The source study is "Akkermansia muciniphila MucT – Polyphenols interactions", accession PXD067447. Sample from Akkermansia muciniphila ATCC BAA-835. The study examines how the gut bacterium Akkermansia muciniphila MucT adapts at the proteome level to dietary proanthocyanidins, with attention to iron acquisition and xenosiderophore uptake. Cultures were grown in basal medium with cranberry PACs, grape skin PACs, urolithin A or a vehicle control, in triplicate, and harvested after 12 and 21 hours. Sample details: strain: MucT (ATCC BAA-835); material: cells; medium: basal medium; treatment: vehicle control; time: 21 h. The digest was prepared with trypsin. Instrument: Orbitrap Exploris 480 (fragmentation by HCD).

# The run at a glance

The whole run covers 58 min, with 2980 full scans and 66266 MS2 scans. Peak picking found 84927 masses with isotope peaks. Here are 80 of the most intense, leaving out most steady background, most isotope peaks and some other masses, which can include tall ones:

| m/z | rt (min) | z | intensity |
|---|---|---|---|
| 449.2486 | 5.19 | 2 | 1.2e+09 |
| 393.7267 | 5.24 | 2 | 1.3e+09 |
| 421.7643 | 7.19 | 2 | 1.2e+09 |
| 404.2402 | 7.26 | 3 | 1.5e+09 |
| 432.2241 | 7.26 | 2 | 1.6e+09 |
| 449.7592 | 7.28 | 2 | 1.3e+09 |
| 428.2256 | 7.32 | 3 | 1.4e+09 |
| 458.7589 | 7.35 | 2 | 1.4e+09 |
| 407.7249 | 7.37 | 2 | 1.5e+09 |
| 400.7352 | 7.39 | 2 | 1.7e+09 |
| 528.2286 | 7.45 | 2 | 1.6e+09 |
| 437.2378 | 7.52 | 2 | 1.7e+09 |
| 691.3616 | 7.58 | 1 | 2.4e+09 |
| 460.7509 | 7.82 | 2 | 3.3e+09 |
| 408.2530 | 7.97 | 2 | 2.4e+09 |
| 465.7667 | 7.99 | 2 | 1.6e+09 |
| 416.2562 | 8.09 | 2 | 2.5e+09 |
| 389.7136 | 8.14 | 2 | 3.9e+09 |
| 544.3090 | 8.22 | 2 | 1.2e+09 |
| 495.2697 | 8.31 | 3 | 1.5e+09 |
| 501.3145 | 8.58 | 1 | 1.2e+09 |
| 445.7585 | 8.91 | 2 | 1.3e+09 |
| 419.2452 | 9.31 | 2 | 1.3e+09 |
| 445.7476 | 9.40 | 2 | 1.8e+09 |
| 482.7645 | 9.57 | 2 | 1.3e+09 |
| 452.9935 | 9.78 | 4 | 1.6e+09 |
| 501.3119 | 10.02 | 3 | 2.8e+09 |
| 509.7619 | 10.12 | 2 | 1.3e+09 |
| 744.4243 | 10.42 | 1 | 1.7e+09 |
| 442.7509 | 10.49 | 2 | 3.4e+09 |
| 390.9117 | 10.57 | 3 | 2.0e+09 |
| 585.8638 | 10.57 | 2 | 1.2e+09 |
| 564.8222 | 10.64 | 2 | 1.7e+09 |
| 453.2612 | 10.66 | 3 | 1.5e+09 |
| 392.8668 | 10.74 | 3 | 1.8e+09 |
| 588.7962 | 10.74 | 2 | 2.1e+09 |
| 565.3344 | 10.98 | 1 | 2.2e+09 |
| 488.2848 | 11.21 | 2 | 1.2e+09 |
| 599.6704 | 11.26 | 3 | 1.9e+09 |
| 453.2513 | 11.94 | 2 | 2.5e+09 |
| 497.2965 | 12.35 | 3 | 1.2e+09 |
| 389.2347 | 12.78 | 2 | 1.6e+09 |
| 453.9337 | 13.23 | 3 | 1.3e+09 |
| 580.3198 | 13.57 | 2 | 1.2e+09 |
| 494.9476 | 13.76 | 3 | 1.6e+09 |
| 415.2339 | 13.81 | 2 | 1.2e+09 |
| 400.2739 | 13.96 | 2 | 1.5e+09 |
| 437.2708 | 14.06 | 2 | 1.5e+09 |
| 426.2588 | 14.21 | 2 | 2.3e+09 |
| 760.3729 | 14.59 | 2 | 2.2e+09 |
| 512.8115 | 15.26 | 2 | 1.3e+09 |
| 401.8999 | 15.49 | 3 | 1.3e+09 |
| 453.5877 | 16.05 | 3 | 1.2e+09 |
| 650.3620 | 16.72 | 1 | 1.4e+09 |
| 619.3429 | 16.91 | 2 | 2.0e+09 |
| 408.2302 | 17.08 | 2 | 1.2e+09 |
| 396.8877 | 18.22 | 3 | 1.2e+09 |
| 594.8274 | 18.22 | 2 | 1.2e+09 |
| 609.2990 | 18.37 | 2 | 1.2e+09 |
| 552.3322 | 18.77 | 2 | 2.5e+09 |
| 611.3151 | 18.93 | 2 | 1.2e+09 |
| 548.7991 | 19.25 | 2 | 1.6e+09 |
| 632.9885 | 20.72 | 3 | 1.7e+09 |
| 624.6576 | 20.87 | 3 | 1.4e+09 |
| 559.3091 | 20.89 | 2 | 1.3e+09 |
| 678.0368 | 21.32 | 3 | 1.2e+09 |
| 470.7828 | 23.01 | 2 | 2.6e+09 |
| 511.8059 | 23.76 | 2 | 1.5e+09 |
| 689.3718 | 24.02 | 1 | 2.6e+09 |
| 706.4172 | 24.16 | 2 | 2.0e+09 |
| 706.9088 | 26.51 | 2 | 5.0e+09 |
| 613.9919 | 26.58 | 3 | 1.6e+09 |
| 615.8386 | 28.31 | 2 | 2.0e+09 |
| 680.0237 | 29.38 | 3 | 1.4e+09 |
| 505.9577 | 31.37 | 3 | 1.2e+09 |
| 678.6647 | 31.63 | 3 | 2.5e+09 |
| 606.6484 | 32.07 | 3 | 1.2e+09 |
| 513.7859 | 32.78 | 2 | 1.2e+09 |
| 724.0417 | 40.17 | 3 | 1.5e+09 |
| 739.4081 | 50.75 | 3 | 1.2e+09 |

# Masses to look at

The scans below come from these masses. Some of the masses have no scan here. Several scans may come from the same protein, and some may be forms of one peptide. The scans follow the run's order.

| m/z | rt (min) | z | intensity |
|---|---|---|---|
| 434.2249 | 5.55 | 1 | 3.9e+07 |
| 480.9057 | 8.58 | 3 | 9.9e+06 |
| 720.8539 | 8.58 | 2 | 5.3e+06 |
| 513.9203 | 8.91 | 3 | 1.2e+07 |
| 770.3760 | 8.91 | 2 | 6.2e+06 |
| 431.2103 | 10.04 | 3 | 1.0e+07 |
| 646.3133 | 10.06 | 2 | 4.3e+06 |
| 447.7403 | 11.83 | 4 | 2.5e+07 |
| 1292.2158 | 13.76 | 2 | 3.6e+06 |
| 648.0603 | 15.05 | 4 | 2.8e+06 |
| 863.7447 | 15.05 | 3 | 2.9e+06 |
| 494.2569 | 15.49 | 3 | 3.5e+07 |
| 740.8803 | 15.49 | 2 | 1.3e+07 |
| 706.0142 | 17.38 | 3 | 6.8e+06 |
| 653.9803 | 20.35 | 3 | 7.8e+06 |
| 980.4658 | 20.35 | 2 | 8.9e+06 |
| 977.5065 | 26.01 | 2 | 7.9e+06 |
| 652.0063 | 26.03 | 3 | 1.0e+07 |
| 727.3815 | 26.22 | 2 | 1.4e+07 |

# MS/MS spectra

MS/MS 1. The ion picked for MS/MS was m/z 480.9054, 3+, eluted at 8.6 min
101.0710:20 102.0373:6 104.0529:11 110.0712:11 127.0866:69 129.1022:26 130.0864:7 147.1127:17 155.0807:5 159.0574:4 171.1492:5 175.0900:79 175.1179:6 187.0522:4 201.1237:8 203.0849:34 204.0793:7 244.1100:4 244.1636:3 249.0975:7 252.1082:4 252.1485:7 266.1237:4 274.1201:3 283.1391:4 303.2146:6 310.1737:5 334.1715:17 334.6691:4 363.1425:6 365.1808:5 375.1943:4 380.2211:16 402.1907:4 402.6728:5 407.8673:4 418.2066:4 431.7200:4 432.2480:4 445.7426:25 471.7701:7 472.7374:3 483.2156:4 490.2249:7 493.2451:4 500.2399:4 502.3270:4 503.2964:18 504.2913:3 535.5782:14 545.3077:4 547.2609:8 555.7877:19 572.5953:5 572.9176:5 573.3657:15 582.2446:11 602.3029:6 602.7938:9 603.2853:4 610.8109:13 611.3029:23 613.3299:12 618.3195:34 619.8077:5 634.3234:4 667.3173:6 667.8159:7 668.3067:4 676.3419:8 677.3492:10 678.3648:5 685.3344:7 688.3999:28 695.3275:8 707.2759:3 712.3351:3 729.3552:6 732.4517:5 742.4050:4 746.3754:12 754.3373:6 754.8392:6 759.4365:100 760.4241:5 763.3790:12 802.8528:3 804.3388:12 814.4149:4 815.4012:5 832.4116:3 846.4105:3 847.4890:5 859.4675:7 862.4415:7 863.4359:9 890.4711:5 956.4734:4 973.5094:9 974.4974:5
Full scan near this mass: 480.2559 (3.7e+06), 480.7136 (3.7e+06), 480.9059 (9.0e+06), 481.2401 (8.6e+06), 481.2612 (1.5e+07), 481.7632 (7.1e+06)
Top hit: AMQHNLQDAERK
Confidence in the match: 99%
Close rivals: none close
Labelled peaks: 101.0710 [imm. Q]; 104.0529 [imm. M]; 110.0712 [imm. H]; 129.1022 [y1-H2O+]; 130.0864 [y1-NH3+]; 147.1127 [y1+]; 175.0900 [a2+]; 203.0849 [b2+]; 252.1485 [y4++]; 303.2146 [y2+]; 365.1808 [y6-NH3++]; 432.2480 [y3+]; 503.2964 [y4+]; 555.7877 [y9++]; 582.2446 [b5+]; 610.8109 [y10-H2O++]; 611.3029 [y10-NH3++]; 618.3195 [y5+]; 619.8077 [y10++]; 676.3419 [y11-H2O++]; 685.3344 [y11++]; 695.3275 [b6+]; 729.3552 [y6-NH3+]; 746.3754 [y6+]; 859.4675 [y7+]; 956.4734 [y8-NH3+]; 973.5094 [y8+]

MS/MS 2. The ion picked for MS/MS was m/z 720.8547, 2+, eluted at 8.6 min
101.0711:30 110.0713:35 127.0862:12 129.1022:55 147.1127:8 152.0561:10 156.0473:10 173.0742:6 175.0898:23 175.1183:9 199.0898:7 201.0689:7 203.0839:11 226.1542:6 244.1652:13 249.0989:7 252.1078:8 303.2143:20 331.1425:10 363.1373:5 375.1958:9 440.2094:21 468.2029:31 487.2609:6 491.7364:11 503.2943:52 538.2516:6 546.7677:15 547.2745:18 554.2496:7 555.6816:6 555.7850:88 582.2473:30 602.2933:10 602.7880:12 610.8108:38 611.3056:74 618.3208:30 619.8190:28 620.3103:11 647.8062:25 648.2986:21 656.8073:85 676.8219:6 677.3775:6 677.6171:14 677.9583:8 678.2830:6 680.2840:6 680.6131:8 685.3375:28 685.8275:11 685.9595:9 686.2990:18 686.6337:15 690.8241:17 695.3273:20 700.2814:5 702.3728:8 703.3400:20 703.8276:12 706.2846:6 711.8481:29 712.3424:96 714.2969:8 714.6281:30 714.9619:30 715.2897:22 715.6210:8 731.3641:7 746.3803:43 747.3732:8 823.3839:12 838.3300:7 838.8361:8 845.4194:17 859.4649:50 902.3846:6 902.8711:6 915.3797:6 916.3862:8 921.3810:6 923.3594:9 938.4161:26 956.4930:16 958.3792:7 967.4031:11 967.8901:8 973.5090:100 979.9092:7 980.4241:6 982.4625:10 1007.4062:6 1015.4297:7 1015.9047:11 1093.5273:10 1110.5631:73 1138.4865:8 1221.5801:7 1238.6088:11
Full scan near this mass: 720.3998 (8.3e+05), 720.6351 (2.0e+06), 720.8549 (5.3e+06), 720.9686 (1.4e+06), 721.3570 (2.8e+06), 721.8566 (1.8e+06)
Same neutral mass as scan 1, at another charge and at about the same time. The peaks in common include scan 1's y4+, y5+, y6+, y7+, y8+, y9++, y10++ and y11++.
Top hit: AMQHNLQDAERK
Confidence in the match: 99%
Close rivals: none close
Labelled peaks: 101.0711 [imm. Q]; 110.0713 [imm. H]; 129.1022 [y1-H2O+]; 147.1127 [y1+]; 175.0898 [a2+]; 203.0839 [b2+]; 252.1078 [internal HN]; 303.2143 [y2+]; 331.1425 [b3+]; 440.2094 [a4+]; 468.2029 [b4+]; 487.2609 [y8++]; 503.2943 [y4+]; 547.2745 [y9-NH3++]; 554.2496 [a5+]; 555.7850 [y9++]; 582.2473 [b5+]; 610.8108 [y10-H2O++]; 611.3056 [y10-NH3++]; 618.3208 [y5+]; 619.8190 [y10++]; 647.8062 [b11++]; 676.8219 [y11-NH3++]; 685.3375 [y11++]; 695.3273 [b6+]; 711.8481 [prec-H2O++]; 712.3424 [prec-NH3++]; 746.3803 [y6+]; 823.3839 [b7+]; 859.4649 [y7+]; 921.3810 [b8-NH3+]; 938.4161 [b8+]; 956.4930 [y8-NH3+]; 973.5090 [y8+]; 1093.5273 [y9-NH3+]; 1110.5631 [y9+]; 1138.4865 [b10+]; 1221.5801 [y10-NH3+]; 1238.6088 [y10+]

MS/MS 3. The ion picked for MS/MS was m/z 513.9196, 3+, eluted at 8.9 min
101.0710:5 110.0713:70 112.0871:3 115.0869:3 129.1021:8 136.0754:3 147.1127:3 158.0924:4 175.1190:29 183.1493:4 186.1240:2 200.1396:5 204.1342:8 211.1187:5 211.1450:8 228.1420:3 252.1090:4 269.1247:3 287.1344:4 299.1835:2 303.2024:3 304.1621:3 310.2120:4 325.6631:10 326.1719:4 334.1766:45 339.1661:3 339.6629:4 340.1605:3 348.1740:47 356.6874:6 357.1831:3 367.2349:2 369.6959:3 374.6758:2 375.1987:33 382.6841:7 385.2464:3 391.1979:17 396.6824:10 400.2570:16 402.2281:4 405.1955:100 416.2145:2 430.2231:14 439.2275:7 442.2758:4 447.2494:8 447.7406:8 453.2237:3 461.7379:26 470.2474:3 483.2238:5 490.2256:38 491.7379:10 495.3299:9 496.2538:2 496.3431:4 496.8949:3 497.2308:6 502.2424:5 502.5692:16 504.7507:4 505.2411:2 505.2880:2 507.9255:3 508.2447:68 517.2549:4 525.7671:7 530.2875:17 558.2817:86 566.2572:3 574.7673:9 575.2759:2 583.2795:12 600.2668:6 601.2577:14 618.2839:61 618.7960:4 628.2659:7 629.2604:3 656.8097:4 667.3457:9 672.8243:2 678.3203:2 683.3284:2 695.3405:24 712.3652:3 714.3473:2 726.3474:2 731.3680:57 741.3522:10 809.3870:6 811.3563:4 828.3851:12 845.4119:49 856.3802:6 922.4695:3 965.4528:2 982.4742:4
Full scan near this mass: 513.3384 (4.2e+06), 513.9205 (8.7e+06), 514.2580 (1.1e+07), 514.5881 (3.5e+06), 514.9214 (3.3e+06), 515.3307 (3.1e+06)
Top hit: ARAMQHNLQDAER
Confidence in the match: 99%
Close rivals: none close
Labelled peaks: 101.0710 [imm. Q]; 110.0713 [imm. H]; 112.0871 [imm. R-NH3]; 158.0924 [y1-NH3+]; 175.1190 [y1+]; 211.1187 [b2-NH3+]; 252.1090 [internal HN]; 287.1344 [y2-NH3+]; 299.1835 [b3+]; 304.1621 [y2+]; 339.1661 [b6-H2O++]; 339.6629 [b6-NH3++]; 348.1740 [b6++]; 375.1987 [y3+]; 396.6824 [b7-NH3++]; 402.2281 [a4+]; 405.1955 [b7++]; 430.2231 [b4+]; 453.2237 [b8-NH3++]; 461.7379 [b8++]; 483.2238 [y8-NH3++]; 490.2256 [y4+]; 491.7379 [y8++]; 508.2447 [prec-NH3+++]; 517.2549 [b9-NH3++]; 525.7671 [b9++]; 530.2875 [a5+]; 558.2817 [b5+]; 574.7673 [b10-NH3++]; 583.2795 [b10++]; 601.2577 [y5-NH3+]; 618.2839 [y5+]; 618.7960 [b11++]; 656.8097 [y11++]; 667.3457 [a6+]; 678.3203 [b6-NH3+]; 695.3405 [b6+]; 714.3473 [y6-NH3+]; 726.3474 [y12-NH3++]; 731.3680 [y6+]; 809.3870 [b7+]; 828.3851 [y7-NH3+]; 845.4119 [y7+]; 922.4695 [b8+]; 965.4528 [y8-NH3+]; 982.4742 [y8+]

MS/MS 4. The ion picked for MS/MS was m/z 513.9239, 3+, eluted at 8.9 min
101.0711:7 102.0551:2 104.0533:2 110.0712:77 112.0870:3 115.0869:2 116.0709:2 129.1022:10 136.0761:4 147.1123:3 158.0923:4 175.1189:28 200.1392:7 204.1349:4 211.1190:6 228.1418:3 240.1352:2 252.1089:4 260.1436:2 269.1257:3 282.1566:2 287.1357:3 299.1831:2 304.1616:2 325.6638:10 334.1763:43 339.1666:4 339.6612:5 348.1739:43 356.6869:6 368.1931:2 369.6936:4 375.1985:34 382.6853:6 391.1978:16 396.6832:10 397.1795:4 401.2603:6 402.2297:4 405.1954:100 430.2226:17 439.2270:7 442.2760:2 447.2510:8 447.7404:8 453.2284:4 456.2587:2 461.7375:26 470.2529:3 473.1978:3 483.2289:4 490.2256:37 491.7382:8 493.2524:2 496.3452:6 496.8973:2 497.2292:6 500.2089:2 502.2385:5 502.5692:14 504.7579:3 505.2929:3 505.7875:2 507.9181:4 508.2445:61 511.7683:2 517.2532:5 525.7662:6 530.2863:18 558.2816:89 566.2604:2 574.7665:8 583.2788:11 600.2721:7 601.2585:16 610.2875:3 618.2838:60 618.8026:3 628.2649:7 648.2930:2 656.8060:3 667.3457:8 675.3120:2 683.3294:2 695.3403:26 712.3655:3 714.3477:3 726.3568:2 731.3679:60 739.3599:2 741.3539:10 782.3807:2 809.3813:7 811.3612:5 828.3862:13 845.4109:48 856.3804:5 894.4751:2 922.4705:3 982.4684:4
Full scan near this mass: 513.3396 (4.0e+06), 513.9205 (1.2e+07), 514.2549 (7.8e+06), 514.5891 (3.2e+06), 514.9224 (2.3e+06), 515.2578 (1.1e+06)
The same precursor as scan 3 and at about the same time. Recurring here: that scan's y3+, y4+, y5+, y6+, y7+, y8+, y8++ and y11++.
Top hit: ARAMQHNLQDAER
Confidence in the match: 90%
Close rivals: none close
Labelled peaks: 101.0711 [imm. Q]; 102.0551 [imm. E]; 104.0533 [imm. M]; 110.0712 [imm. H]; 112.0870 [imm. R-NH3]; 158.0923 [y1-NH3+]; 175.1189 [y1+]; 211.1190 [b2-NH3+]; 252.1089 [internal HN]; 282.1566 [b3-NH3+]; 287.1357 [y2-NH3+]; 299.1831 [b3+]; 304.1616 [y2+]; 339.1666 [b6-H2O++]; 339.6612 [b6-NH3++]; 348.1739 [b6++]; 375.1985 [y3+]; 396.6832 [b7-NH3++]; 402.2297 [a4+]; 405.1954 [b7++]; 430.2226 [b4+]; 453.2284 [b8-NH3++]; 461.7375 [b8++]; 473.1978 [y4-NH3+]; 483.2289 [y8-NH3++]; 490.2256 [y4+]; 491.7382 [y8++]; 493.2524 [internal QHNL]; 507.9181 [prec-H2O+++]; 508.2445 [prec-NH3+++]; 517.2532 [b9-NH3++]; 525.7662 [b9++]; 530.2863 [a5+]; 558.2816 [b5+]; 574.7665 [b10-NH3++]; 583.2788 [b10++]; 600.2721 [y5-H2O+]; 601.2585 [y5-NH3+]; 610.2875 [b11-NH3++]; 618.2838 [y5+]; 618.8026 [b11++]; 648.2930 [y11-NH3++]; 656.8060 [y11++]; 667.3457 [a6+]; 695.3403 [b6+]; 714.3477 [y6-NH3+]; 731.3679 [y6+]; 809.3813 [b7+]; 828.3862 [y7-NH3+]; 845.4109 [y7+]; 894.4751 [a8+]; 922.4705 [b8+]; 982.4684 [y8+]

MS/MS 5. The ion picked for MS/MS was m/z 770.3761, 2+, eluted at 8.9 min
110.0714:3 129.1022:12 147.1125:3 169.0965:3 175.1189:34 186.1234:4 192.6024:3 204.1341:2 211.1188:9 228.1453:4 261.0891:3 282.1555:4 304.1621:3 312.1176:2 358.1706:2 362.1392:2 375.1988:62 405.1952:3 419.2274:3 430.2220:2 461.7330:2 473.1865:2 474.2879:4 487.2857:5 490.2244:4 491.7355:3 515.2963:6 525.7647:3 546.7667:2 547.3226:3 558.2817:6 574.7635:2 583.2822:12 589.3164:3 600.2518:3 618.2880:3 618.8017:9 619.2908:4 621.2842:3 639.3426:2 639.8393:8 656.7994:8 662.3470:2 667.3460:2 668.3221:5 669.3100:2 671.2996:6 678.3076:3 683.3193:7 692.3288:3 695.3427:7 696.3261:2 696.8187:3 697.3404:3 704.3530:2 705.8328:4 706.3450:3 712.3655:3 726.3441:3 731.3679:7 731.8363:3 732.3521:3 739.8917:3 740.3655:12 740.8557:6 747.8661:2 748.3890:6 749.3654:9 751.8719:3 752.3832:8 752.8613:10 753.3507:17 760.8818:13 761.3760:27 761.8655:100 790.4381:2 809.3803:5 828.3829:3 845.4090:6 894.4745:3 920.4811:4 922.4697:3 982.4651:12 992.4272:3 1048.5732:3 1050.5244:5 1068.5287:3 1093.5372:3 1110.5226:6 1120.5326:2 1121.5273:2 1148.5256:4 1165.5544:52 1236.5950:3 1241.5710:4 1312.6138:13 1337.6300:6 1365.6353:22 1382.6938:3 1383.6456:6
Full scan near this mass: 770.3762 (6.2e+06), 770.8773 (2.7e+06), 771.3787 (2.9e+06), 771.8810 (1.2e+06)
The same neutral mass as scan 3, at another charge and at about the same time. Recurring here: scan 3's y3+, y4+, y5+, y6+, y7+, y8+, y8++ and y11++.
Top hit: ARAMQHNLQDAER
Confidence in the match: 99%
Close rivals: none close
Labelled peaks: 110.0714 [imm. H]; 175.1189 [y1+]; 211.1188 [b2-NH3+]; 228.1453 [b2+]; 282.1555 [b3-NH3+]; 304.1621 [y2+]; 358.1706 [y3-NH3+]; 375.1988 [y3+]; 405.1952 [b7++]; 430.2220 [b4+]; 461.7330 [b8++]; 490.2244 [y4+]; 491.7355 [y8++]; 525.7647 [b9++]; 546.7667 [y9-H2O++]; 558.2817 [b5+]; 574.7635 [b10-NH3++]; 583.2822 [b10++]; 618.2880 [y5+]; 618.8017 [b11++]; 621.2842 [y10++]; 656.7994 [y11++]; 667.3460 [a6+]; 678.3076 [b6-NH3+]; 683.3193 [b12++]; 695.3427 [b6+]; 726.3441 [y12-NH3++]; 731.3679 [y6+]; 761.3760 [prec-H2O++]; 761.8655 [prec-NH3++]; 809.3803 [b7+]; 828.3829 [y7-NH3+]; 845.4090 [y7+]; 894.4745 [a8+]; 922.4697 [b8+]; 982.4651 [y8+]; 1050.5244 [b9+]; 1110.5226 [y9+]; 1148.5256 [b10-NH3+]; 1165.5544 [b10+]; 1236.5950 [b11+]; 1241.5710 [y10+]; 1312.6138 [y11+]; 1337.6300 [a12+]; 1365.6353 [b12+]

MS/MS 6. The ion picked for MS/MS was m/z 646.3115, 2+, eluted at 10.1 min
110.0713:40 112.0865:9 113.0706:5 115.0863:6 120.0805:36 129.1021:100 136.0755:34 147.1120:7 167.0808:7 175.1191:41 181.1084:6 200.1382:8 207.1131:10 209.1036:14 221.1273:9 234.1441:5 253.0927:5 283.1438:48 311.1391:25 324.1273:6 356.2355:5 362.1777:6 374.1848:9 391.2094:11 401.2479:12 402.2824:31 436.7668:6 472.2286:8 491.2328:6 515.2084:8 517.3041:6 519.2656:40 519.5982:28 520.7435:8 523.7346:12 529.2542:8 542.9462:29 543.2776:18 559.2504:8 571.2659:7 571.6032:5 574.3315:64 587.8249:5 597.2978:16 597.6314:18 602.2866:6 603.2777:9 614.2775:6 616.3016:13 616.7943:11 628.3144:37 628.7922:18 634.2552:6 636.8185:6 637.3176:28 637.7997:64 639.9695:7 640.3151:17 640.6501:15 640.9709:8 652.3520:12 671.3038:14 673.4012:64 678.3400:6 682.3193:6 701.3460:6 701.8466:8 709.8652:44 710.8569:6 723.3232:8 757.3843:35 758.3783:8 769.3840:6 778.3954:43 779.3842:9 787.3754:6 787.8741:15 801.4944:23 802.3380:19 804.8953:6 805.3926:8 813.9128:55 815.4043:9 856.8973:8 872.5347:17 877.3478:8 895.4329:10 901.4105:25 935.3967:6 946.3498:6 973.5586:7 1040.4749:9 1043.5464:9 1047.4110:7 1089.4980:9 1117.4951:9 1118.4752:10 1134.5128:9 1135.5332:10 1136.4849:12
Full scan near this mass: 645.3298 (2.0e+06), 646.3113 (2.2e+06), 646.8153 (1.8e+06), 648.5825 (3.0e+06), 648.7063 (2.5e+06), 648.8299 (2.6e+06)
Top hit: AYRVMGHQCAR
Confidence in the match: 99%
Close rivals: none close
Labelled peaks: 110.0713 [imm. H]; 112.0865 [imm. R-NH3]; 136.0755 [imm. Y]; 175.1191 [y1+]; 207.1131 [a2+]; 374.1848 [b3-NH3+]; 391.2094 [b3+]; 472.2286 [b8++]; 520.7435 [y9-NH3++]; 523.7346 [b9++]; 529.2542 [y9++]; 559.2504 [b10++]; 602.2866 [y10-NH3++]; 614.2775 [y5+]; 637.3176 [prec-H2O++]; 637.7997 [prec-NH3++]; 671.3038 [y6+]; 678.3400 [b6+]; 802.3380 [y7+]; 815.4043 [b7+]; 901.4105 [y8+]; 1040.4749 [y9-NH3+]; 1089.4980 [a10+]; 1117.4951 [b10+]
Probably mixed in: FYAHDENSTAKVGDKVR/3 at m/z 646.32, with 311.1391 [b2+]; 402.2824 [y3+]; 517.3041 [y4+]; 574.3315 [y5+]; 634.2552 [b5+]; 673.4012 [y6+]; 801.4944 [y7+]; 877.3478 [b7+]

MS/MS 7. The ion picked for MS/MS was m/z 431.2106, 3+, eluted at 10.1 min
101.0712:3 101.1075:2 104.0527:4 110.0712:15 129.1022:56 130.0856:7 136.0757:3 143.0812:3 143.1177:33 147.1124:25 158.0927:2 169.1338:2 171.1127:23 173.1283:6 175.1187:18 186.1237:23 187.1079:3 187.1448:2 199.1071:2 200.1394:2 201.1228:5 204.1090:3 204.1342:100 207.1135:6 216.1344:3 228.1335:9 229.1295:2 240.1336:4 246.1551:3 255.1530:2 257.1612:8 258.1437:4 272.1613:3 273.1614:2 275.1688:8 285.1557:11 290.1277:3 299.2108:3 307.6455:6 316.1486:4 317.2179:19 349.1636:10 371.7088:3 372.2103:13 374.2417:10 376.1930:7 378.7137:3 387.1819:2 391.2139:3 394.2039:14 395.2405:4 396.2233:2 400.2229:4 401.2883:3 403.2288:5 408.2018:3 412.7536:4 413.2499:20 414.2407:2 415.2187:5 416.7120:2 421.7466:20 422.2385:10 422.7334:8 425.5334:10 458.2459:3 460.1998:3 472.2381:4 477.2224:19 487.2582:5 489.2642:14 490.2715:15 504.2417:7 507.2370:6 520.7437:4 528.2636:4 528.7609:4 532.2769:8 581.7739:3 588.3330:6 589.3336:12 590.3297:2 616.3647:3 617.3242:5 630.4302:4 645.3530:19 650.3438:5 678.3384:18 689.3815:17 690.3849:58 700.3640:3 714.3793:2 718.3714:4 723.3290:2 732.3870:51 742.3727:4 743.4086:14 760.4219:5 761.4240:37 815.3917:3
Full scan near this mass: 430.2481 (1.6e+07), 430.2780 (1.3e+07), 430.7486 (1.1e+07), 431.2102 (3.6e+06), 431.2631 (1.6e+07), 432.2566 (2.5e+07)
Same neutral mass as scan 6, in a different charge state and at about the same time. Shared peaks include that scan's b3+, b6+, b7+, b8++ and y1+.
Top hit: AYRVMGHQCAR
Confidence in the match: 99%
Close rivals: none close
Labelled peaks: 101.0712 [imm. Q]; 104.0527 [imm. M]; 110.0712 [imm. H]; 136.0757 [imm. Y]; 158.0927 [y1-NH3+]; 175.1187 [y1+]; 207.1135 [a2+]; 229.1295 [y2-NH3+]; 246.1551 [y2+]; 307.6455 [y5++]; 349.1636 [y3+]; 391.2139 [b3+]; 408.2018 [b7++]; 425.5334 [prec-NH3+++]; 460.1998 [y4-NH3+]; 472.2381 [b8++]; 477.2224 [y4+]; 490.2715 [b4+]; 520.7437 [y9-NH3++]; 650.3438 [a6+]; 678.3384 [b6+]; 815.3917 [b7+]
Probably mixed in: VATVDVQK/2 at m/z 430.25, with 147.1124 [y1+]; 171.1127 [b2+]; 272.1613 [b3+]; 275.1688 [y2+]; 374.2417 [y3+]; 489.2642 [y4+]; 588.3330 [y5+]; 689.3815 [y6+]; 760.4219 [y7+]

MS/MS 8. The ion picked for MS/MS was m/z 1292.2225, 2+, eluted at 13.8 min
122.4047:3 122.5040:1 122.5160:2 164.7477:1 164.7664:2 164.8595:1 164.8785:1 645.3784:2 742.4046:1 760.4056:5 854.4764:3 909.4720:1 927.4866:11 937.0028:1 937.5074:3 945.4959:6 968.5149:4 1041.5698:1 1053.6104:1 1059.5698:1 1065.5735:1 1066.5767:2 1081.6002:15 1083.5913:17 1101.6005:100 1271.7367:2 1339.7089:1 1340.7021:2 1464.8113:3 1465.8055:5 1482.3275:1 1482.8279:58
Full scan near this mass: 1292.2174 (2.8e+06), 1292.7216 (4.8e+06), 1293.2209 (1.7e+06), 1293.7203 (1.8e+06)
Top hit: no reliable match

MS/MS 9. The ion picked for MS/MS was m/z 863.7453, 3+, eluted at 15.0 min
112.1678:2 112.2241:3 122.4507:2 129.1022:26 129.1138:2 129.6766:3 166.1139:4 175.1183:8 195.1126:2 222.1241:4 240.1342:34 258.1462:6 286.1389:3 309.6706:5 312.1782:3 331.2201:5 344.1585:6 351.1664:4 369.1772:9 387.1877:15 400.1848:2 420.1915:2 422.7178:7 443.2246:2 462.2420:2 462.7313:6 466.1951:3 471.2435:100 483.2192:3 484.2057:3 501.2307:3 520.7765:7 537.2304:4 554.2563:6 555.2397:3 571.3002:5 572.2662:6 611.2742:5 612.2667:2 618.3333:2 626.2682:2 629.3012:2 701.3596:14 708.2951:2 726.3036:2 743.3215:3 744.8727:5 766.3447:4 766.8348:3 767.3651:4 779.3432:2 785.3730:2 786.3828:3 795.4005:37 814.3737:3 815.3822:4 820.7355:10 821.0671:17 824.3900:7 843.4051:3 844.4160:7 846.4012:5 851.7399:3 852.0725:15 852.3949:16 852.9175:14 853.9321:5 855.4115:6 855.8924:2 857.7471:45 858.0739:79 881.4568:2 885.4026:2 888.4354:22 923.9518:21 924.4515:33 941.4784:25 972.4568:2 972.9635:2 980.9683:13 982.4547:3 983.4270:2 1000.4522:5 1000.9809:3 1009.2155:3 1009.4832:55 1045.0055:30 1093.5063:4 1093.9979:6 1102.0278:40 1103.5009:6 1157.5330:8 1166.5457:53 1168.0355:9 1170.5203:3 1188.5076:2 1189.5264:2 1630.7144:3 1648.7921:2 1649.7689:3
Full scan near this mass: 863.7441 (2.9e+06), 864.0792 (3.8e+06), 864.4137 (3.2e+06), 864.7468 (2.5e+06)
Top hit: EKENAGNAADTSPYTVPPESAERR
Confidence in the match: 99%
Close rivals: none close
Labelled peaks: 129.1138 [imm. R]; 166.1139 [y2++]; 175.1183 [y1+]; 195.1126 [internal PP]; 222.1241 [y3-NH3++]; 240.1342 [b2-H2O+]; 258.1462 [b2+]; 286.1389 [internal TSP]; 309.6706 [y5++]; 331.2201 [y2+]; 369.1772 [b3-H2O+]; 387.1877 [b3+]; 422.7178 [y7++]; 443.2246 [internal KENA]; 462.2420 [y8-H2O++]; 462.7313 [y8-NH3++]; 471.2435 [y8++]; 483.2192 [b4-H2O+]; 484.2057 [b4-NH3+]; 501.2307 [b4+]; 520.7765 [y9++]; 554.2563 [b5-H2O+]; 555.2397 [b5-NH3+]; 571.3002 [y10++]; 572.2662 [b5+]; 611.2742 [b6-H2O+]; 612.2667 [b6-NH3+]; 618.3333 [y5+]; 629.3012 [b6+]; 701.3596 [y12++]; 726.3036 [b7-NH3+]; 743.3215 [b7+]; 744.8727 [y13++]; 766.3447 [b15-H2O++]; 766.8348 [b15-NH3++]; 786.3828 [y14-H2O++]; 795.4005 [y14++]; 814.3737 [b8+]; 820.7355 [y23+++]; 821.0671 [y23+++ M+1]; 844.4160 [y7+]; 852.9175 [y15++]; 857.7471 [prec-H2O+++]; 858.0739 [prec-NH3+++]; 885.4026 [b9+]; 888.4354 [y16++]; 923.9518 [y17++]; 924.4515 [y8-NH3+]; 941.4784 [y8+]; 972.4568 [y18-NH3++]; 972.9635 [y18-NH3++ M+1]; 980.9683 [y18++]; 1000.4522 [b10+]; 1000.9809 [y19-NH3++]; 1009.4832 [y19++]; 1045.0055 [y20++]; 1093.5063 [y21-NH3++]; 1102.0278 [y21++]; 1157.5330 [y22-H2O++]; 1166.5457 [y22++]; 1170.5203 [b12-H2O+]; 1188.5076 [b12+]; 1630.7144 [b16-H2O+]

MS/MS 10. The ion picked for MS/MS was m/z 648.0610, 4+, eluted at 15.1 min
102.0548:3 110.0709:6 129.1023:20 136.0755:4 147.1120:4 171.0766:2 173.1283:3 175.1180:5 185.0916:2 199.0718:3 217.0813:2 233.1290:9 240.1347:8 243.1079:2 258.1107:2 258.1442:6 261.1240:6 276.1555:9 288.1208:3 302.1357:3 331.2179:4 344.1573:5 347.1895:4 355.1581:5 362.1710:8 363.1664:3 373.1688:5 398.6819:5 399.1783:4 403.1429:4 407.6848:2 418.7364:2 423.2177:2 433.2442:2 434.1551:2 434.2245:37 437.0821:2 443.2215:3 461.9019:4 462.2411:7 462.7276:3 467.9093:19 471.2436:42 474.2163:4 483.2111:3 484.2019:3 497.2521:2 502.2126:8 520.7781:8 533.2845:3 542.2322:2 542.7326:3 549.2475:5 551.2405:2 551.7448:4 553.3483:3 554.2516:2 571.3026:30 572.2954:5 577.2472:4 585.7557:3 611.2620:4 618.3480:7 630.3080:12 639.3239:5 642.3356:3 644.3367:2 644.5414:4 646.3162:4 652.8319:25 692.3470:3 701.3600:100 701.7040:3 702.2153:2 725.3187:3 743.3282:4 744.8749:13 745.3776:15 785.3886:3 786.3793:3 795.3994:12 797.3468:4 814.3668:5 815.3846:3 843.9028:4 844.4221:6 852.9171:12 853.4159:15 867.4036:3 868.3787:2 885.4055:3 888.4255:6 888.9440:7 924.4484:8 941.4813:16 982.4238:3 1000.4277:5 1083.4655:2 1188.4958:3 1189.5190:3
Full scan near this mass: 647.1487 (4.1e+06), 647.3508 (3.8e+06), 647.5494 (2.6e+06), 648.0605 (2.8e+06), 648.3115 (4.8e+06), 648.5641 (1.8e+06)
The same neutral mass as scan 9, in a different charge state and at about the same time. The peaks in common include that scan's y8++, y9++, y10++, y12++, y13++, y14++, y15++ and y16++.
Top hit: EKENAGNAADTSPYTVPPESAERR
Confidence in the match: 99%
Close rivals: none close
Labelled peaks: 102.0548 [a1+]; 136.0755 [imm. Y]; 175.1180 [y1+]; 185.0916 [b3-H2O++]; 199.0718 [internal DT-H2O]; 217.0813 [internal DT]; 233.1290 [internal PY-CO]; 240.1347 [b2-H2O+]; 243.1079 [internal NAG]; 258.1442 [b2+]; 261.1240 [internal PY]; 288.1208 [internal ADT]; 331.2179 [y2+]; 344.1573 [internal PYT-H2O]; 362.1710 [internal PYT]; 363.1664 [b7-H2O++]; 398.6819 [b8-H2O++]; 399.1783 [b8-NH3++]; 407.6848 [b8++]; 443.2215 [internal KENA]; 462.2411 [y8-H2O++]; 462.7276 [y8-NH3++]; 467.9093 [y12+++]; 471.2436 [y8++]; 483.2111 [b4-H2O+]; 484.2019 [b4-NH3+]; 520.7781 [y9++]; 542.2322 [b11-H2O++]; 542.7326 [b11-NH3++]; 551.2405 [b11++]; 554.2516 [b5-H2O+]; 571.3026 [y10++]; 585.7557 [b12-H2O++]; 611.2620 [internal PPESAE]; 652.8319 [y11++]; 692.3470 [y12-H2O++]; 701.3600 [y12++]; 725.3187 [b7-H2O+]; 743.3282 [b7+]; 744.8749 [y13++]; 745.3776 [y13++ M+1]; 786.3793 [y14-H2O++]; 795.3994 [y14++]; 797.3468 [b8-NH3+]; 814.3668 [b8+]; 843.9028 [y15-H2O++]; 844.4221 [y7+]; 852.9171 [y15++]; 853.4159 [y15++ M+1]; 867.4036 [b9-H2O+]; 868.3787 [b9-NH3+]; 885.4055 [b9+]; 888.4255 [y16++]; 924.4484 [y8-NH3+]; 941.4813 [y8+]; 982.4238 [b10-H2O+]; 1000.4277 [b10+]; 1083.4655 [b11-H2O+]; 1188.4958 [b12+]

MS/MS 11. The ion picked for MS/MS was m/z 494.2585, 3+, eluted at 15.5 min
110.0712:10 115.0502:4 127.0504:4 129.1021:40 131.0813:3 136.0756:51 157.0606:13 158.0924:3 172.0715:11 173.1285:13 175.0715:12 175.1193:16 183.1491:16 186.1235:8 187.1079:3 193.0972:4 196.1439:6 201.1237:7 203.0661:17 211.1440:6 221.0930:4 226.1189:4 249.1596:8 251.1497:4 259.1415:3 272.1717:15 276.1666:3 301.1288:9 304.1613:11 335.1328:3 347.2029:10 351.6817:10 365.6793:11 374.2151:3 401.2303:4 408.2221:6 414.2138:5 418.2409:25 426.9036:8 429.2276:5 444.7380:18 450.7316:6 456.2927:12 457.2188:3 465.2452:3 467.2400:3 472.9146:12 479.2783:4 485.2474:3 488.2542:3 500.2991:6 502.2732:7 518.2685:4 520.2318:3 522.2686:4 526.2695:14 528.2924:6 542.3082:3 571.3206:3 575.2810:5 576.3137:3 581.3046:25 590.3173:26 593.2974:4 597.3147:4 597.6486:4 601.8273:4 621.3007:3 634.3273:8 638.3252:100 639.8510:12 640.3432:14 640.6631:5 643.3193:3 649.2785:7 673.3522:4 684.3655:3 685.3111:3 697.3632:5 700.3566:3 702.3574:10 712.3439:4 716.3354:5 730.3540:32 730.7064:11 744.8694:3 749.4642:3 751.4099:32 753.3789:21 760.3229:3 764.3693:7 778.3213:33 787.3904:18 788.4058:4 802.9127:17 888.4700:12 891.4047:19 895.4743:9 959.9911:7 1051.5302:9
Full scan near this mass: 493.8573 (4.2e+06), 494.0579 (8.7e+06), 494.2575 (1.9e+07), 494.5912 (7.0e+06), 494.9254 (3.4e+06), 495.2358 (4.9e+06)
Top hit: SDVKYHLGYAATR
Confidence in the match: 99%
Close rivals: none close
Labelled peaks: 110.0712 [imm. H]; 136.0756 [imm. Y]; 158.0924 [y1-NH3+]; 175.0715 [a2+]; 175.1193 [y1+]; 193.0972 [internal GY-CO]; 203.0661 [b2+]; 221.0930 [internal GY]; 251.1497 [internal HL]; 259.1415 [y2-NH3+]; 276.1666 [y2+]; 301.1288 [internal YH]; 347.2029 [y3+]; 365.6793 [b6++]; 414.2138 [internal YHL]; 418.2409 [y4+]; 426.9036 [y11+++]; 429.2276 [internal KYH]; 444.7380 [y8++]; 450.7316 [b8++]; 465.2452 [y12+++]; 488.2542 [prec-H2O+++]; 526.2695 [y9++]; 528.2924 [internal VKYH]; 542.3082 [internal KYHL]; 575.2810 [b5-H2O+]; 581.3046 [y5+]; 590.3173 [y10++]; 593.2974 [b5+]; 621.3007 [y6-NH3+]; 638.3252 [y6+]; 639.8510 [y11++]; 697.3632 [y12++]; 702.3574 [a6+]; 712.3439 [b6-H2O+]; 730.3540 [b6+]; 751.4099 [y7+]; 888.4700 [y8+]; 1051.5302 [y9+]

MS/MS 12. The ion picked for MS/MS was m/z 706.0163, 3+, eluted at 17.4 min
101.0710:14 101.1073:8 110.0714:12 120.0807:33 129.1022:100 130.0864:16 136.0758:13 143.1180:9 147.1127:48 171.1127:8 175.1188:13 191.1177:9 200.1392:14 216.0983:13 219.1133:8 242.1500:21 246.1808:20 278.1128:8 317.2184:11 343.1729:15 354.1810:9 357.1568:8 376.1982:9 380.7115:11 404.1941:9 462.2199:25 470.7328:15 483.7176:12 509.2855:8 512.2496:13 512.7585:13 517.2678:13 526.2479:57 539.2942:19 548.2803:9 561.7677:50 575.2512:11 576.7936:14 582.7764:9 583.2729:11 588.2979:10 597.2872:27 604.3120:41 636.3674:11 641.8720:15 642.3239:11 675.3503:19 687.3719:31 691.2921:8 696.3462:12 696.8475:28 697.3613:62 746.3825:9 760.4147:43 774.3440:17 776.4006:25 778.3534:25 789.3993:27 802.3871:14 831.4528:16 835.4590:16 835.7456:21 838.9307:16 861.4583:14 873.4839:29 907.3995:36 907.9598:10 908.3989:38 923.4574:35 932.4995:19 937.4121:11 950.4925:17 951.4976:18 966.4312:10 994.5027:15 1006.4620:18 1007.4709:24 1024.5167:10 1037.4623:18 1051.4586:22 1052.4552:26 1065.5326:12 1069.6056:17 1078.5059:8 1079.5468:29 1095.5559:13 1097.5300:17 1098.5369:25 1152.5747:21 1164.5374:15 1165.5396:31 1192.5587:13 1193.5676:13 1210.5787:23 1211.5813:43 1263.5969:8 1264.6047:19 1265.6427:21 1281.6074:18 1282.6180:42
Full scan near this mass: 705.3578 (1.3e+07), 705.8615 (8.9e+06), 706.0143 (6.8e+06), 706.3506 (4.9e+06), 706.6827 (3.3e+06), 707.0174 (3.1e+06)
Top hit: RLGHNETDQAAFTAPMQTK
Confidence in the match: 90%
Close rivals: none close
Labelled peaks: 101.0710 [imm. Q]; 101.1073 [imm. K]; 110.0714 [imm. H]; 120.0807 [imm. F]; 129.1022 [y1-H2O+]; 130.0864 [y1-NH3+]; 147.1127 [y1+]; 354.1810 [b6++]; 357.1568 [internal PMQ]; 462.2199 [b8++]; 526.2479 [b9++]; 561.7677 [b10++]; 588.2979 [y11-H2O++]; 597.2872 [b11++]; 604.3120 [y5+]; 675.3503 [y6+]; 776.4006 [y7+]; 923.4574 [y8+]; 994.5027 [y9+]; 1065.5326 [y10+]; 1193.5676 [b11+]
Probably mixed in: KAMEDAQYNLVK/2 at m/z 705.36, with 200.1392 [b2+]; 246.1808 [y2+]; 575.2512 [b5+]; 636.3674 [y5+]; 774.3440 [b7+]; 937.4121 [b8+]; 950.4925 [y8+]; 1164.5374 [b10+]; 1210.5787 [y10+]; 1263.5969 [b11+]; 1281.6074 [y11+]

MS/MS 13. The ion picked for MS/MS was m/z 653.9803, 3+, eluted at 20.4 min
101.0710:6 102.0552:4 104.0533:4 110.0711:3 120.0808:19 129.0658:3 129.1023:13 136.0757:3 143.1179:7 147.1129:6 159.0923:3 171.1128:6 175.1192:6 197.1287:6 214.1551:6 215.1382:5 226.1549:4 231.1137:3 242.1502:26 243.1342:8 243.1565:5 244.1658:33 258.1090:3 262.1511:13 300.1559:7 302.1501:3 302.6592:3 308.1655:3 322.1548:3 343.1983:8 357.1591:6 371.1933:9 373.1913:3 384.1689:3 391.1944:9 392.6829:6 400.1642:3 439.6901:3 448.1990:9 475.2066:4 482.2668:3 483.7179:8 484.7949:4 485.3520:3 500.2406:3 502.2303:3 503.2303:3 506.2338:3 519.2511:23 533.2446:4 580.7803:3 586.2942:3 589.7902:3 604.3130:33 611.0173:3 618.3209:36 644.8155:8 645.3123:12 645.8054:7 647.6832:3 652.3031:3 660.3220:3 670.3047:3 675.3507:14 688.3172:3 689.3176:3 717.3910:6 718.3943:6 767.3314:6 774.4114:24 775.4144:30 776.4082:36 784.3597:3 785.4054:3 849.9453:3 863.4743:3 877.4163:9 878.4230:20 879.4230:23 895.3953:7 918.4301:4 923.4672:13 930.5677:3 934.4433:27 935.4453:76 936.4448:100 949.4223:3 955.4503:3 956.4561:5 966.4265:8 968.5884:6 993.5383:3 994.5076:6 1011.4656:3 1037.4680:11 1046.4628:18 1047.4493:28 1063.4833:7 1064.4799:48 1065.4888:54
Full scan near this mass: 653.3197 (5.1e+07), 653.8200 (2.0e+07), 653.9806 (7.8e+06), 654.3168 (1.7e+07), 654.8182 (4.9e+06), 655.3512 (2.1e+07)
Relative to scan 12, the neutral mass is about 156.11 Da lighter. The peaks in common include scan 12's y1+, y5+, y6+, y8+ and y9+. Moved by the same mass, divided by the ion's charge: that scan's b8++ to 384.1689 (b7++ here), b9++ to 448.1990 (b8++ here), b10++ to 483.7179 (b9++ here), b11+ to 1037.4680 (b10+ here).
Top hit: LGHNETDQAAFTAPMQTK
Confidence in the match: 99%
Close rivals: none close
Labelled peaks: 101.0710 [imm. Q]; 102.0552 [imm. E]; 104.0533 [imm. M]; 110.0711 [imm. H]; 120.0808 [imm. F]; 129.1023 [y1-H2O+]; 143.1179 [a2+]; 147.1129 [y1+]; 171.1128 [b2+]; 302.6592 [y5++]; 357.1591 [internal PMQ]; 384.1689 [b7++]; 439.6901 [b8-NH3++]; 448.1990 [b8++]; 475.2066 [b9-NH3++]; 483.7179 [b9++]; 533.2446 [b5-H2O+]; 604.3130 [y5+]; 645.8054 [y12-H2O++]; 652.3031 [b6+]; 670.3047 [b13-NH3++]; 675.3507 [y6+]; 767.3314 [b7+]; 895.3953 [b8+]; 923.4672 [y8+]; 966.4265 [b9+]; 994.5076 [y9+]; 1037.4680 [b10+]
Probably mixed in: AGLEGCGVVQESR/2 at m/z 652.82, with 129.0658 [b2+]; 175.1192 [y1+]; 242.1502 [b3+]; 262.1511 [y2+]; 371.1933 [b4+]; 391.1944 [y3+]; 519.2511 [y4+]; 618.3209 [y5+]; 717.3910 [y6+]; 774.4114 [y7+]; 877.4163 [y8+]; 934.4433 [y9+]; 1063.4833 [y10+]

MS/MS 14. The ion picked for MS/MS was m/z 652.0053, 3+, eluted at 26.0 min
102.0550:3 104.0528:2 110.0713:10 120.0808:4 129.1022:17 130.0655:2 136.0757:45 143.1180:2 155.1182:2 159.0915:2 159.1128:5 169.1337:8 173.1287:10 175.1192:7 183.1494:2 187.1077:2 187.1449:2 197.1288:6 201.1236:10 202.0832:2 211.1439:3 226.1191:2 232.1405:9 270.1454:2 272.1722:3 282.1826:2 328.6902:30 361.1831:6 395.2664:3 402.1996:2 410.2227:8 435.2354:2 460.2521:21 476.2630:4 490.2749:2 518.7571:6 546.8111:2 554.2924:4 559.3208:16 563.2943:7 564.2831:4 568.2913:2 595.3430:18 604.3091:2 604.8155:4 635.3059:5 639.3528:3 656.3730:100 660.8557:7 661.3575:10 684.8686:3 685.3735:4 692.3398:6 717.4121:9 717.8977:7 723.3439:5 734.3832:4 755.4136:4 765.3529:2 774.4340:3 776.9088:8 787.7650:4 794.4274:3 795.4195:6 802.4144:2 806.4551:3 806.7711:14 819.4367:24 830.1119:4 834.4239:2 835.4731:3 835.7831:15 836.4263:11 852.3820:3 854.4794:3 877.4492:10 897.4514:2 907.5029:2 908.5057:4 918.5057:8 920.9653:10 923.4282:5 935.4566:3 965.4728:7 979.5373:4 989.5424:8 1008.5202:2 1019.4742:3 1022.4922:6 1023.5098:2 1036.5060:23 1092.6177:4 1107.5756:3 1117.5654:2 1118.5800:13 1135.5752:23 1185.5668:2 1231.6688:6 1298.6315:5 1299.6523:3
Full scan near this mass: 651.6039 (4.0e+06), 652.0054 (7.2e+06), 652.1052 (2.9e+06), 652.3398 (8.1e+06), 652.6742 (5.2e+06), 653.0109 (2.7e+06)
Top hit: LSSNPSHLEAVYPVVEGR
Confidence in the match: 99%
Close rivals: none close
Labelled peaks: 102.0550 [imm. E]; 110.0713 [imm. H]; 136.0757 [imm. Y]; 169.1337 [internal PV-CO]; 173.1287 [a2+]; 175.1192 [y1+]; 197.1288 [internal PV]; 201.1236 [b2+]; 202.0832 [internal SN]; 232.1405 [y2+]; 270.1454 [b3-H2O+]; 328.6902 [y6++]; 361.1831 [y3+]; 402.1996 [b4+]; 410.2227 [y7++]; 435.2354 [internal PSHL]; 460.2521 [y4+]; 518.7571 [b10++]; 559.3208 [y5+]; 568.2913 [b11++]; 639.3528 [y6-NH3+]; 656.3730 [y6+]; 684.8686 [y12++]; 685.3735 [y12++ M+1]; 723.3439 [b7+]; 776.9088 [y14++]; 802.4144 [y7-NH3+]; 819.4367 [y7+]; 836.4263 [b8+]; 877.4492 [y16++]; 918.5057 [y8+]; 920.9653 [y17++]; 965.4728 [b9+]; 989.5424 [y9+]; 1019.4742 [b10-NH3+]; 1036.5060 [b10+]; 1107.5756 [a11+]; 1117.5654 [b11-H2O+]; 1118.5800 [y10+]; 1135.5752 [b11+]; 1231.6688 [y11+]; 1298.6315 [b12+]

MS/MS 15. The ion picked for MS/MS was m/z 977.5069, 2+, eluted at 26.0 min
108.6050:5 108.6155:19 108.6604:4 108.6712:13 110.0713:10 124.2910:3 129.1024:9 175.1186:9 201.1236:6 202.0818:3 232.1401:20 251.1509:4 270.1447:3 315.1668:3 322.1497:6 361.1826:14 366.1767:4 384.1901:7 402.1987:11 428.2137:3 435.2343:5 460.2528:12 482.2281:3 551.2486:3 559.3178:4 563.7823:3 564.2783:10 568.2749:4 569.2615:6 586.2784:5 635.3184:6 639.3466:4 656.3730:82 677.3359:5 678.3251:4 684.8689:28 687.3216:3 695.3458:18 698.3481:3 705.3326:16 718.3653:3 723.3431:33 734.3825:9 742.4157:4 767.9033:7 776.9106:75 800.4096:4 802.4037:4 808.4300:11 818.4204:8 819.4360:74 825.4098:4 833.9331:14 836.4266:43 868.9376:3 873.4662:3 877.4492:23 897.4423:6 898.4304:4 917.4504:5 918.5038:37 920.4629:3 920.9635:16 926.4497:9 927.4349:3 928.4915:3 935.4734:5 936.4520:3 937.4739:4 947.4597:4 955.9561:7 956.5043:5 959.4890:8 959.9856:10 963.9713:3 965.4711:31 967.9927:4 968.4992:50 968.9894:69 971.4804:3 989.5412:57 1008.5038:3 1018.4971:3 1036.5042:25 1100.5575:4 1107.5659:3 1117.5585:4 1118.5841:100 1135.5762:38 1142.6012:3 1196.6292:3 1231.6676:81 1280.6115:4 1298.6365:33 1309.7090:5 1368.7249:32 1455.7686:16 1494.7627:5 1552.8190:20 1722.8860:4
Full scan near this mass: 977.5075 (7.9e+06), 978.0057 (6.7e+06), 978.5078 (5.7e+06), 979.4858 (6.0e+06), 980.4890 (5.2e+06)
The same neutral mass as scan 14, at another charge and at about the same time. Shared peaks include that scan's y8+, y9+, y10+, y11+, y12++, y14++, y16++ and y17++.
Top hit: LSSNPSHLEAVYPVVEGR
Confidence in the match: 99%
Close rivals: none close
Labelled peaks: 110.0713 [imm. H]; 175.1186 [y1+]; 201.1236 [b2+]; 202.0818 [internal SN]; 232.1401 [y2+]; 251.1509 [internal HL]; 270.1447 [b3-H2O+]; 322.1497 [internal PSH]; 361.1826 [y3+]; 384.1901 [b4-H2O+]; 402.1987 [b4+]; 435.2343 [internal PSHL]; 460.2528 [y4+]; 482.2281 [b5-NH3+]; 559.3178 [y5+]; 564.2783 [internal PSHLE]; 568.2749 [b6-H2O+]; 569.2615 [b6-NH3+]; 586.2784 [b6+]; 635.3184 [internal PSHLEA]; 639.3466 [y6-NH3+]; 656.3730 [y6+]; 684.8689 [y12++]; 695.3458 [a7+]; 698.3481 [b13++]; 705.3326 [b7-H2O+]; 723.3431 [b7+]; 767.9033 [y14-H2O++]; 776.9106 [y14++]; 802.4037 [y7-NH3+]; 808.4300 [a8+]; 818.4204 [b8-H2O+]; 819.4360 [y7+]; 825.4098 [y15-NH3++]; 833.9331 [y15++]; 836.4266 [b8+]; 868.9376 [y16-NH3++]; 877.4492 [y16++]; 918.5038 [y8+]; 920.9635 [y17++]; 937.4739 [a9+]; 947.4597 [b9-H2O+]; 965.4711 [b9+]; 968.4992 [prec-H2O++]; 968.9894 [prec-NH3++]; 989.5412 [y9+]; 1018.4971 [b10-H2O+]; 1036.5042 [b10+]; 1117.5585 [b11-H2O+]; 1118.5841 [y10+]; 1135.5762 [b11+]; 1231.6676 [y11+]; 1298.6365 [b12+]; 1368.7249 [y12+]; 1455.7686 [y13+]; 1494.7627 [b14+]; 1552.8190 [y14+]; 1722.8860 [b16+]

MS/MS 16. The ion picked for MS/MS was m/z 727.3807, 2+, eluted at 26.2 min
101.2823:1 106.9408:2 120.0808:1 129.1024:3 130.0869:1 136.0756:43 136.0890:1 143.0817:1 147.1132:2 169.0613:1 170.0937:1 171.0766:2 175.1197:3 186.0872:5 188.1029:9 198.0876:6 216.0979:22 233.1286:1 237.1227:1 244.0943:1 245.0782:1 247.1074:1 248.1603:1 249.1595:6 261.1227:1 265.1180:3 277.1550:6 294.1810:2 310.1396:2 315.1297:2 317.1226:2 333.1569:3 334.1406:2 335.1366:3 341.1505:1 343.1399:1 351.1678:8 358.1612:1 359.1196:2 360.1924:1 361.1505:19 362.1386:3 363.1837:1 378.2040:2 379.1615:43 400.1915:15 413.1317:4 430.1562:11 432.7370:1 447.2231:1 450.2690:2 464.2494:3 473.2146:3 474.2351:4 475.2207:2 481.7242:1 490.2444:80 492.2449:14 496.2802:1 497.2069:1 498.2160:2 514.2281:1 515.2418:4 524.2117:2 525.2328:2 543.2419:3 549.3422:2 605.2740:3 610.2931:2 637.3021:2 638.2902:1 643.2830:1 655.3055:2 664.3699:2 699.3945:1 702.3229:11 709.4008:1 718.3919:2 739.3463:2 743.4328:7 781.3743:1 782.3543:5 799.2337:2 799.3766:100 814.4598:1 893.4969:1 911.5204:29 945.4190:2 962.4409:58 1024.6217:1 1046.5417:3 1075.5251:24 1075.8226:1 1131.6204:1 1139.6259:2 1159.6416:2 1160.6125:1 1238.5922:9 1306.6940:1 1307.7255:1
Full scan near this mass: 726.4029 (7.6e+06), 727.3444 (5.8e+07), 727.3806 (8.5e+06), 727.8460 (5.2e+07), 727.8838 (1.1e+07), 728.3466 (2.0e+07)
Top hit: ANEDIPAPLAVDTK
Confidence in the match: 90%
Close rivals: none close
Labelled peaks: 129.1024 [y1-H2O+]; 130.0869 [y1-NH3+]; 147.1132 [y1+]; 169.0613 [b2-NH3+]; 186.0872 [b2+]; 248.1603 [y2+]; 315.1297 [b3+]; 363.1837 [y3+]; 413.1317 [b4-NH3+]; 430.1562 [b4+]; 515.2418 [a5+]; 525.2328 [b5-H2O+]; 543.2419 [b5+]; 743.4328 [y7+]; 814.4598 [y8+]; 893.4969 [y9-H2O+]; 911.5204 [y9+]; 1024.6217 [y10+]; 1139.6259 [y11+]
Probably mixed in: NTYIYPPDPSMR/2 at m/z 727.34, with 175.1197 [y1+]; 216.0979 [b2+]; 379.1615 [b3+]; 490.2444 [y4+]; 492.2449 [b4+]; 605.2740 [y5+]; 655.3055 [b5+]; 702.3229 [y6+]; 799.3766 [y7+]; 962.4409 [y8+]; 1075.5251 [y9+]; 1238.5922 [y10+]

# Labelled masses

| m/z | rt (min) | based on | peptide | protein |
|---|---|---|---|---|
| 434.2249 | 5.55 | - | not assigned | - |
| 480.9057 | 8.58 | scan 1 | AMQHNLQDAERK | oxoglutarate dehydrogenase (succinyl-transferring) (B2UM67) |
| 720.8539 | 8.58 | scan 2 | AMQHNLQDAERK | oxoglutarate dehydrogenase (succinyl-transferring) (B2UM67) |
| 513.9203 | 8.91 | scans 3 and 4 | ARAMQHNLQDAER | oxoglutarate dehydrogenase (succinyl-transferring) (B2UM67) |
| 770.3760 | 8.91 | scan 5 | ARAMQHNLQDAER | oxoglutarate dehydrogenase (succinyl-transferring) (B2UM67) |
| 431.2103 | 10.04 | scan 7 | AYRVMGHQCAR | oxoglutarate dehydrogenase (succinyl-transferring) (B2UM67) |
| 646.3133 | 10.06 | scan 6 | AYRVMGHQCAR | oxoglutarate dehydrogenase (succinyl-transferring) (B2UM67) |
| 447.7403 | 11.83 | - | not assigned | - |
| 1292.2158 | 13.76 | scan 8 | not assigned | - |
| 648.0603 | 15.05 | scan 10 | EKENAGNAADTSPYTVPPESAERR | oxoglutarate dehydrogenase (succinyl-transferring) (B2UM67) |
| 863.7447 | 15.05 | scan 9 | EKENAGNAADTSPYTVPPESAERR | oxoglutarate dehydrogenase (succinyl-transferring) (B2UM67) |
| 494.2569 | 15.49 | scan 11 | SDVKYHLGYAATR | oxoglutarate dehydrogenase (succinyl-transferring) (B2UM67) |
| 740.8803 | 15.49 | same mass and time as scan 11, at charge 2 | SDVKYHLGYAATR | oxoglutarate dehydrogenase (succinyl-transferring) (B2UM67) |
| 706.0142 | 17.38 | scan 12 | RLGHNETDQAAFTAPMQTK | - |
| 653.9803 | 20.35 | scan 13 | LGHNETDQAAFTAPMQTK | oxoglutarate dehydrogenase (succinyl-transferring) (B2UM67) |
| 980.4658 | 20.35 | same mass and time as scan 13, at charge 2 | LGHNETDQAAFTAPMQTK | oxoglutarate dehydrogenase (succinyl-transferring) (B2UM67) |
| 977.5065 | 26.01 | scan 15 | LSSNPSHLEAVYPVVEGR | oxoglutarate dehydrogenase (succinyl-transferring) (B2UM67) |
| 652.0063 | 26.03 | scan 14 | LSSNPSHLEAVYPVVEGR | oxoglutarate dehydrogenase (succinyl-transferring) (B2UM67) |
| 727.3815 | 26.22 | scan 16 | ANEDIPAPLAVDTK | DOMON-like domain-containing protein (B2UL16) |

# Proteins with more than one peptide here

- Scans 1, 2, 3, 4, 5, 6, 7, 9, 10, 11, 13, 14 and 15: 7 peptides of oxoglutarate dehydrogenase (succinyl-transferring) (Amuc_1693, B2UM67). These scans cover residues 49-72, 81-91, 278-290, 301-332 and 442-459 of its 921 residues.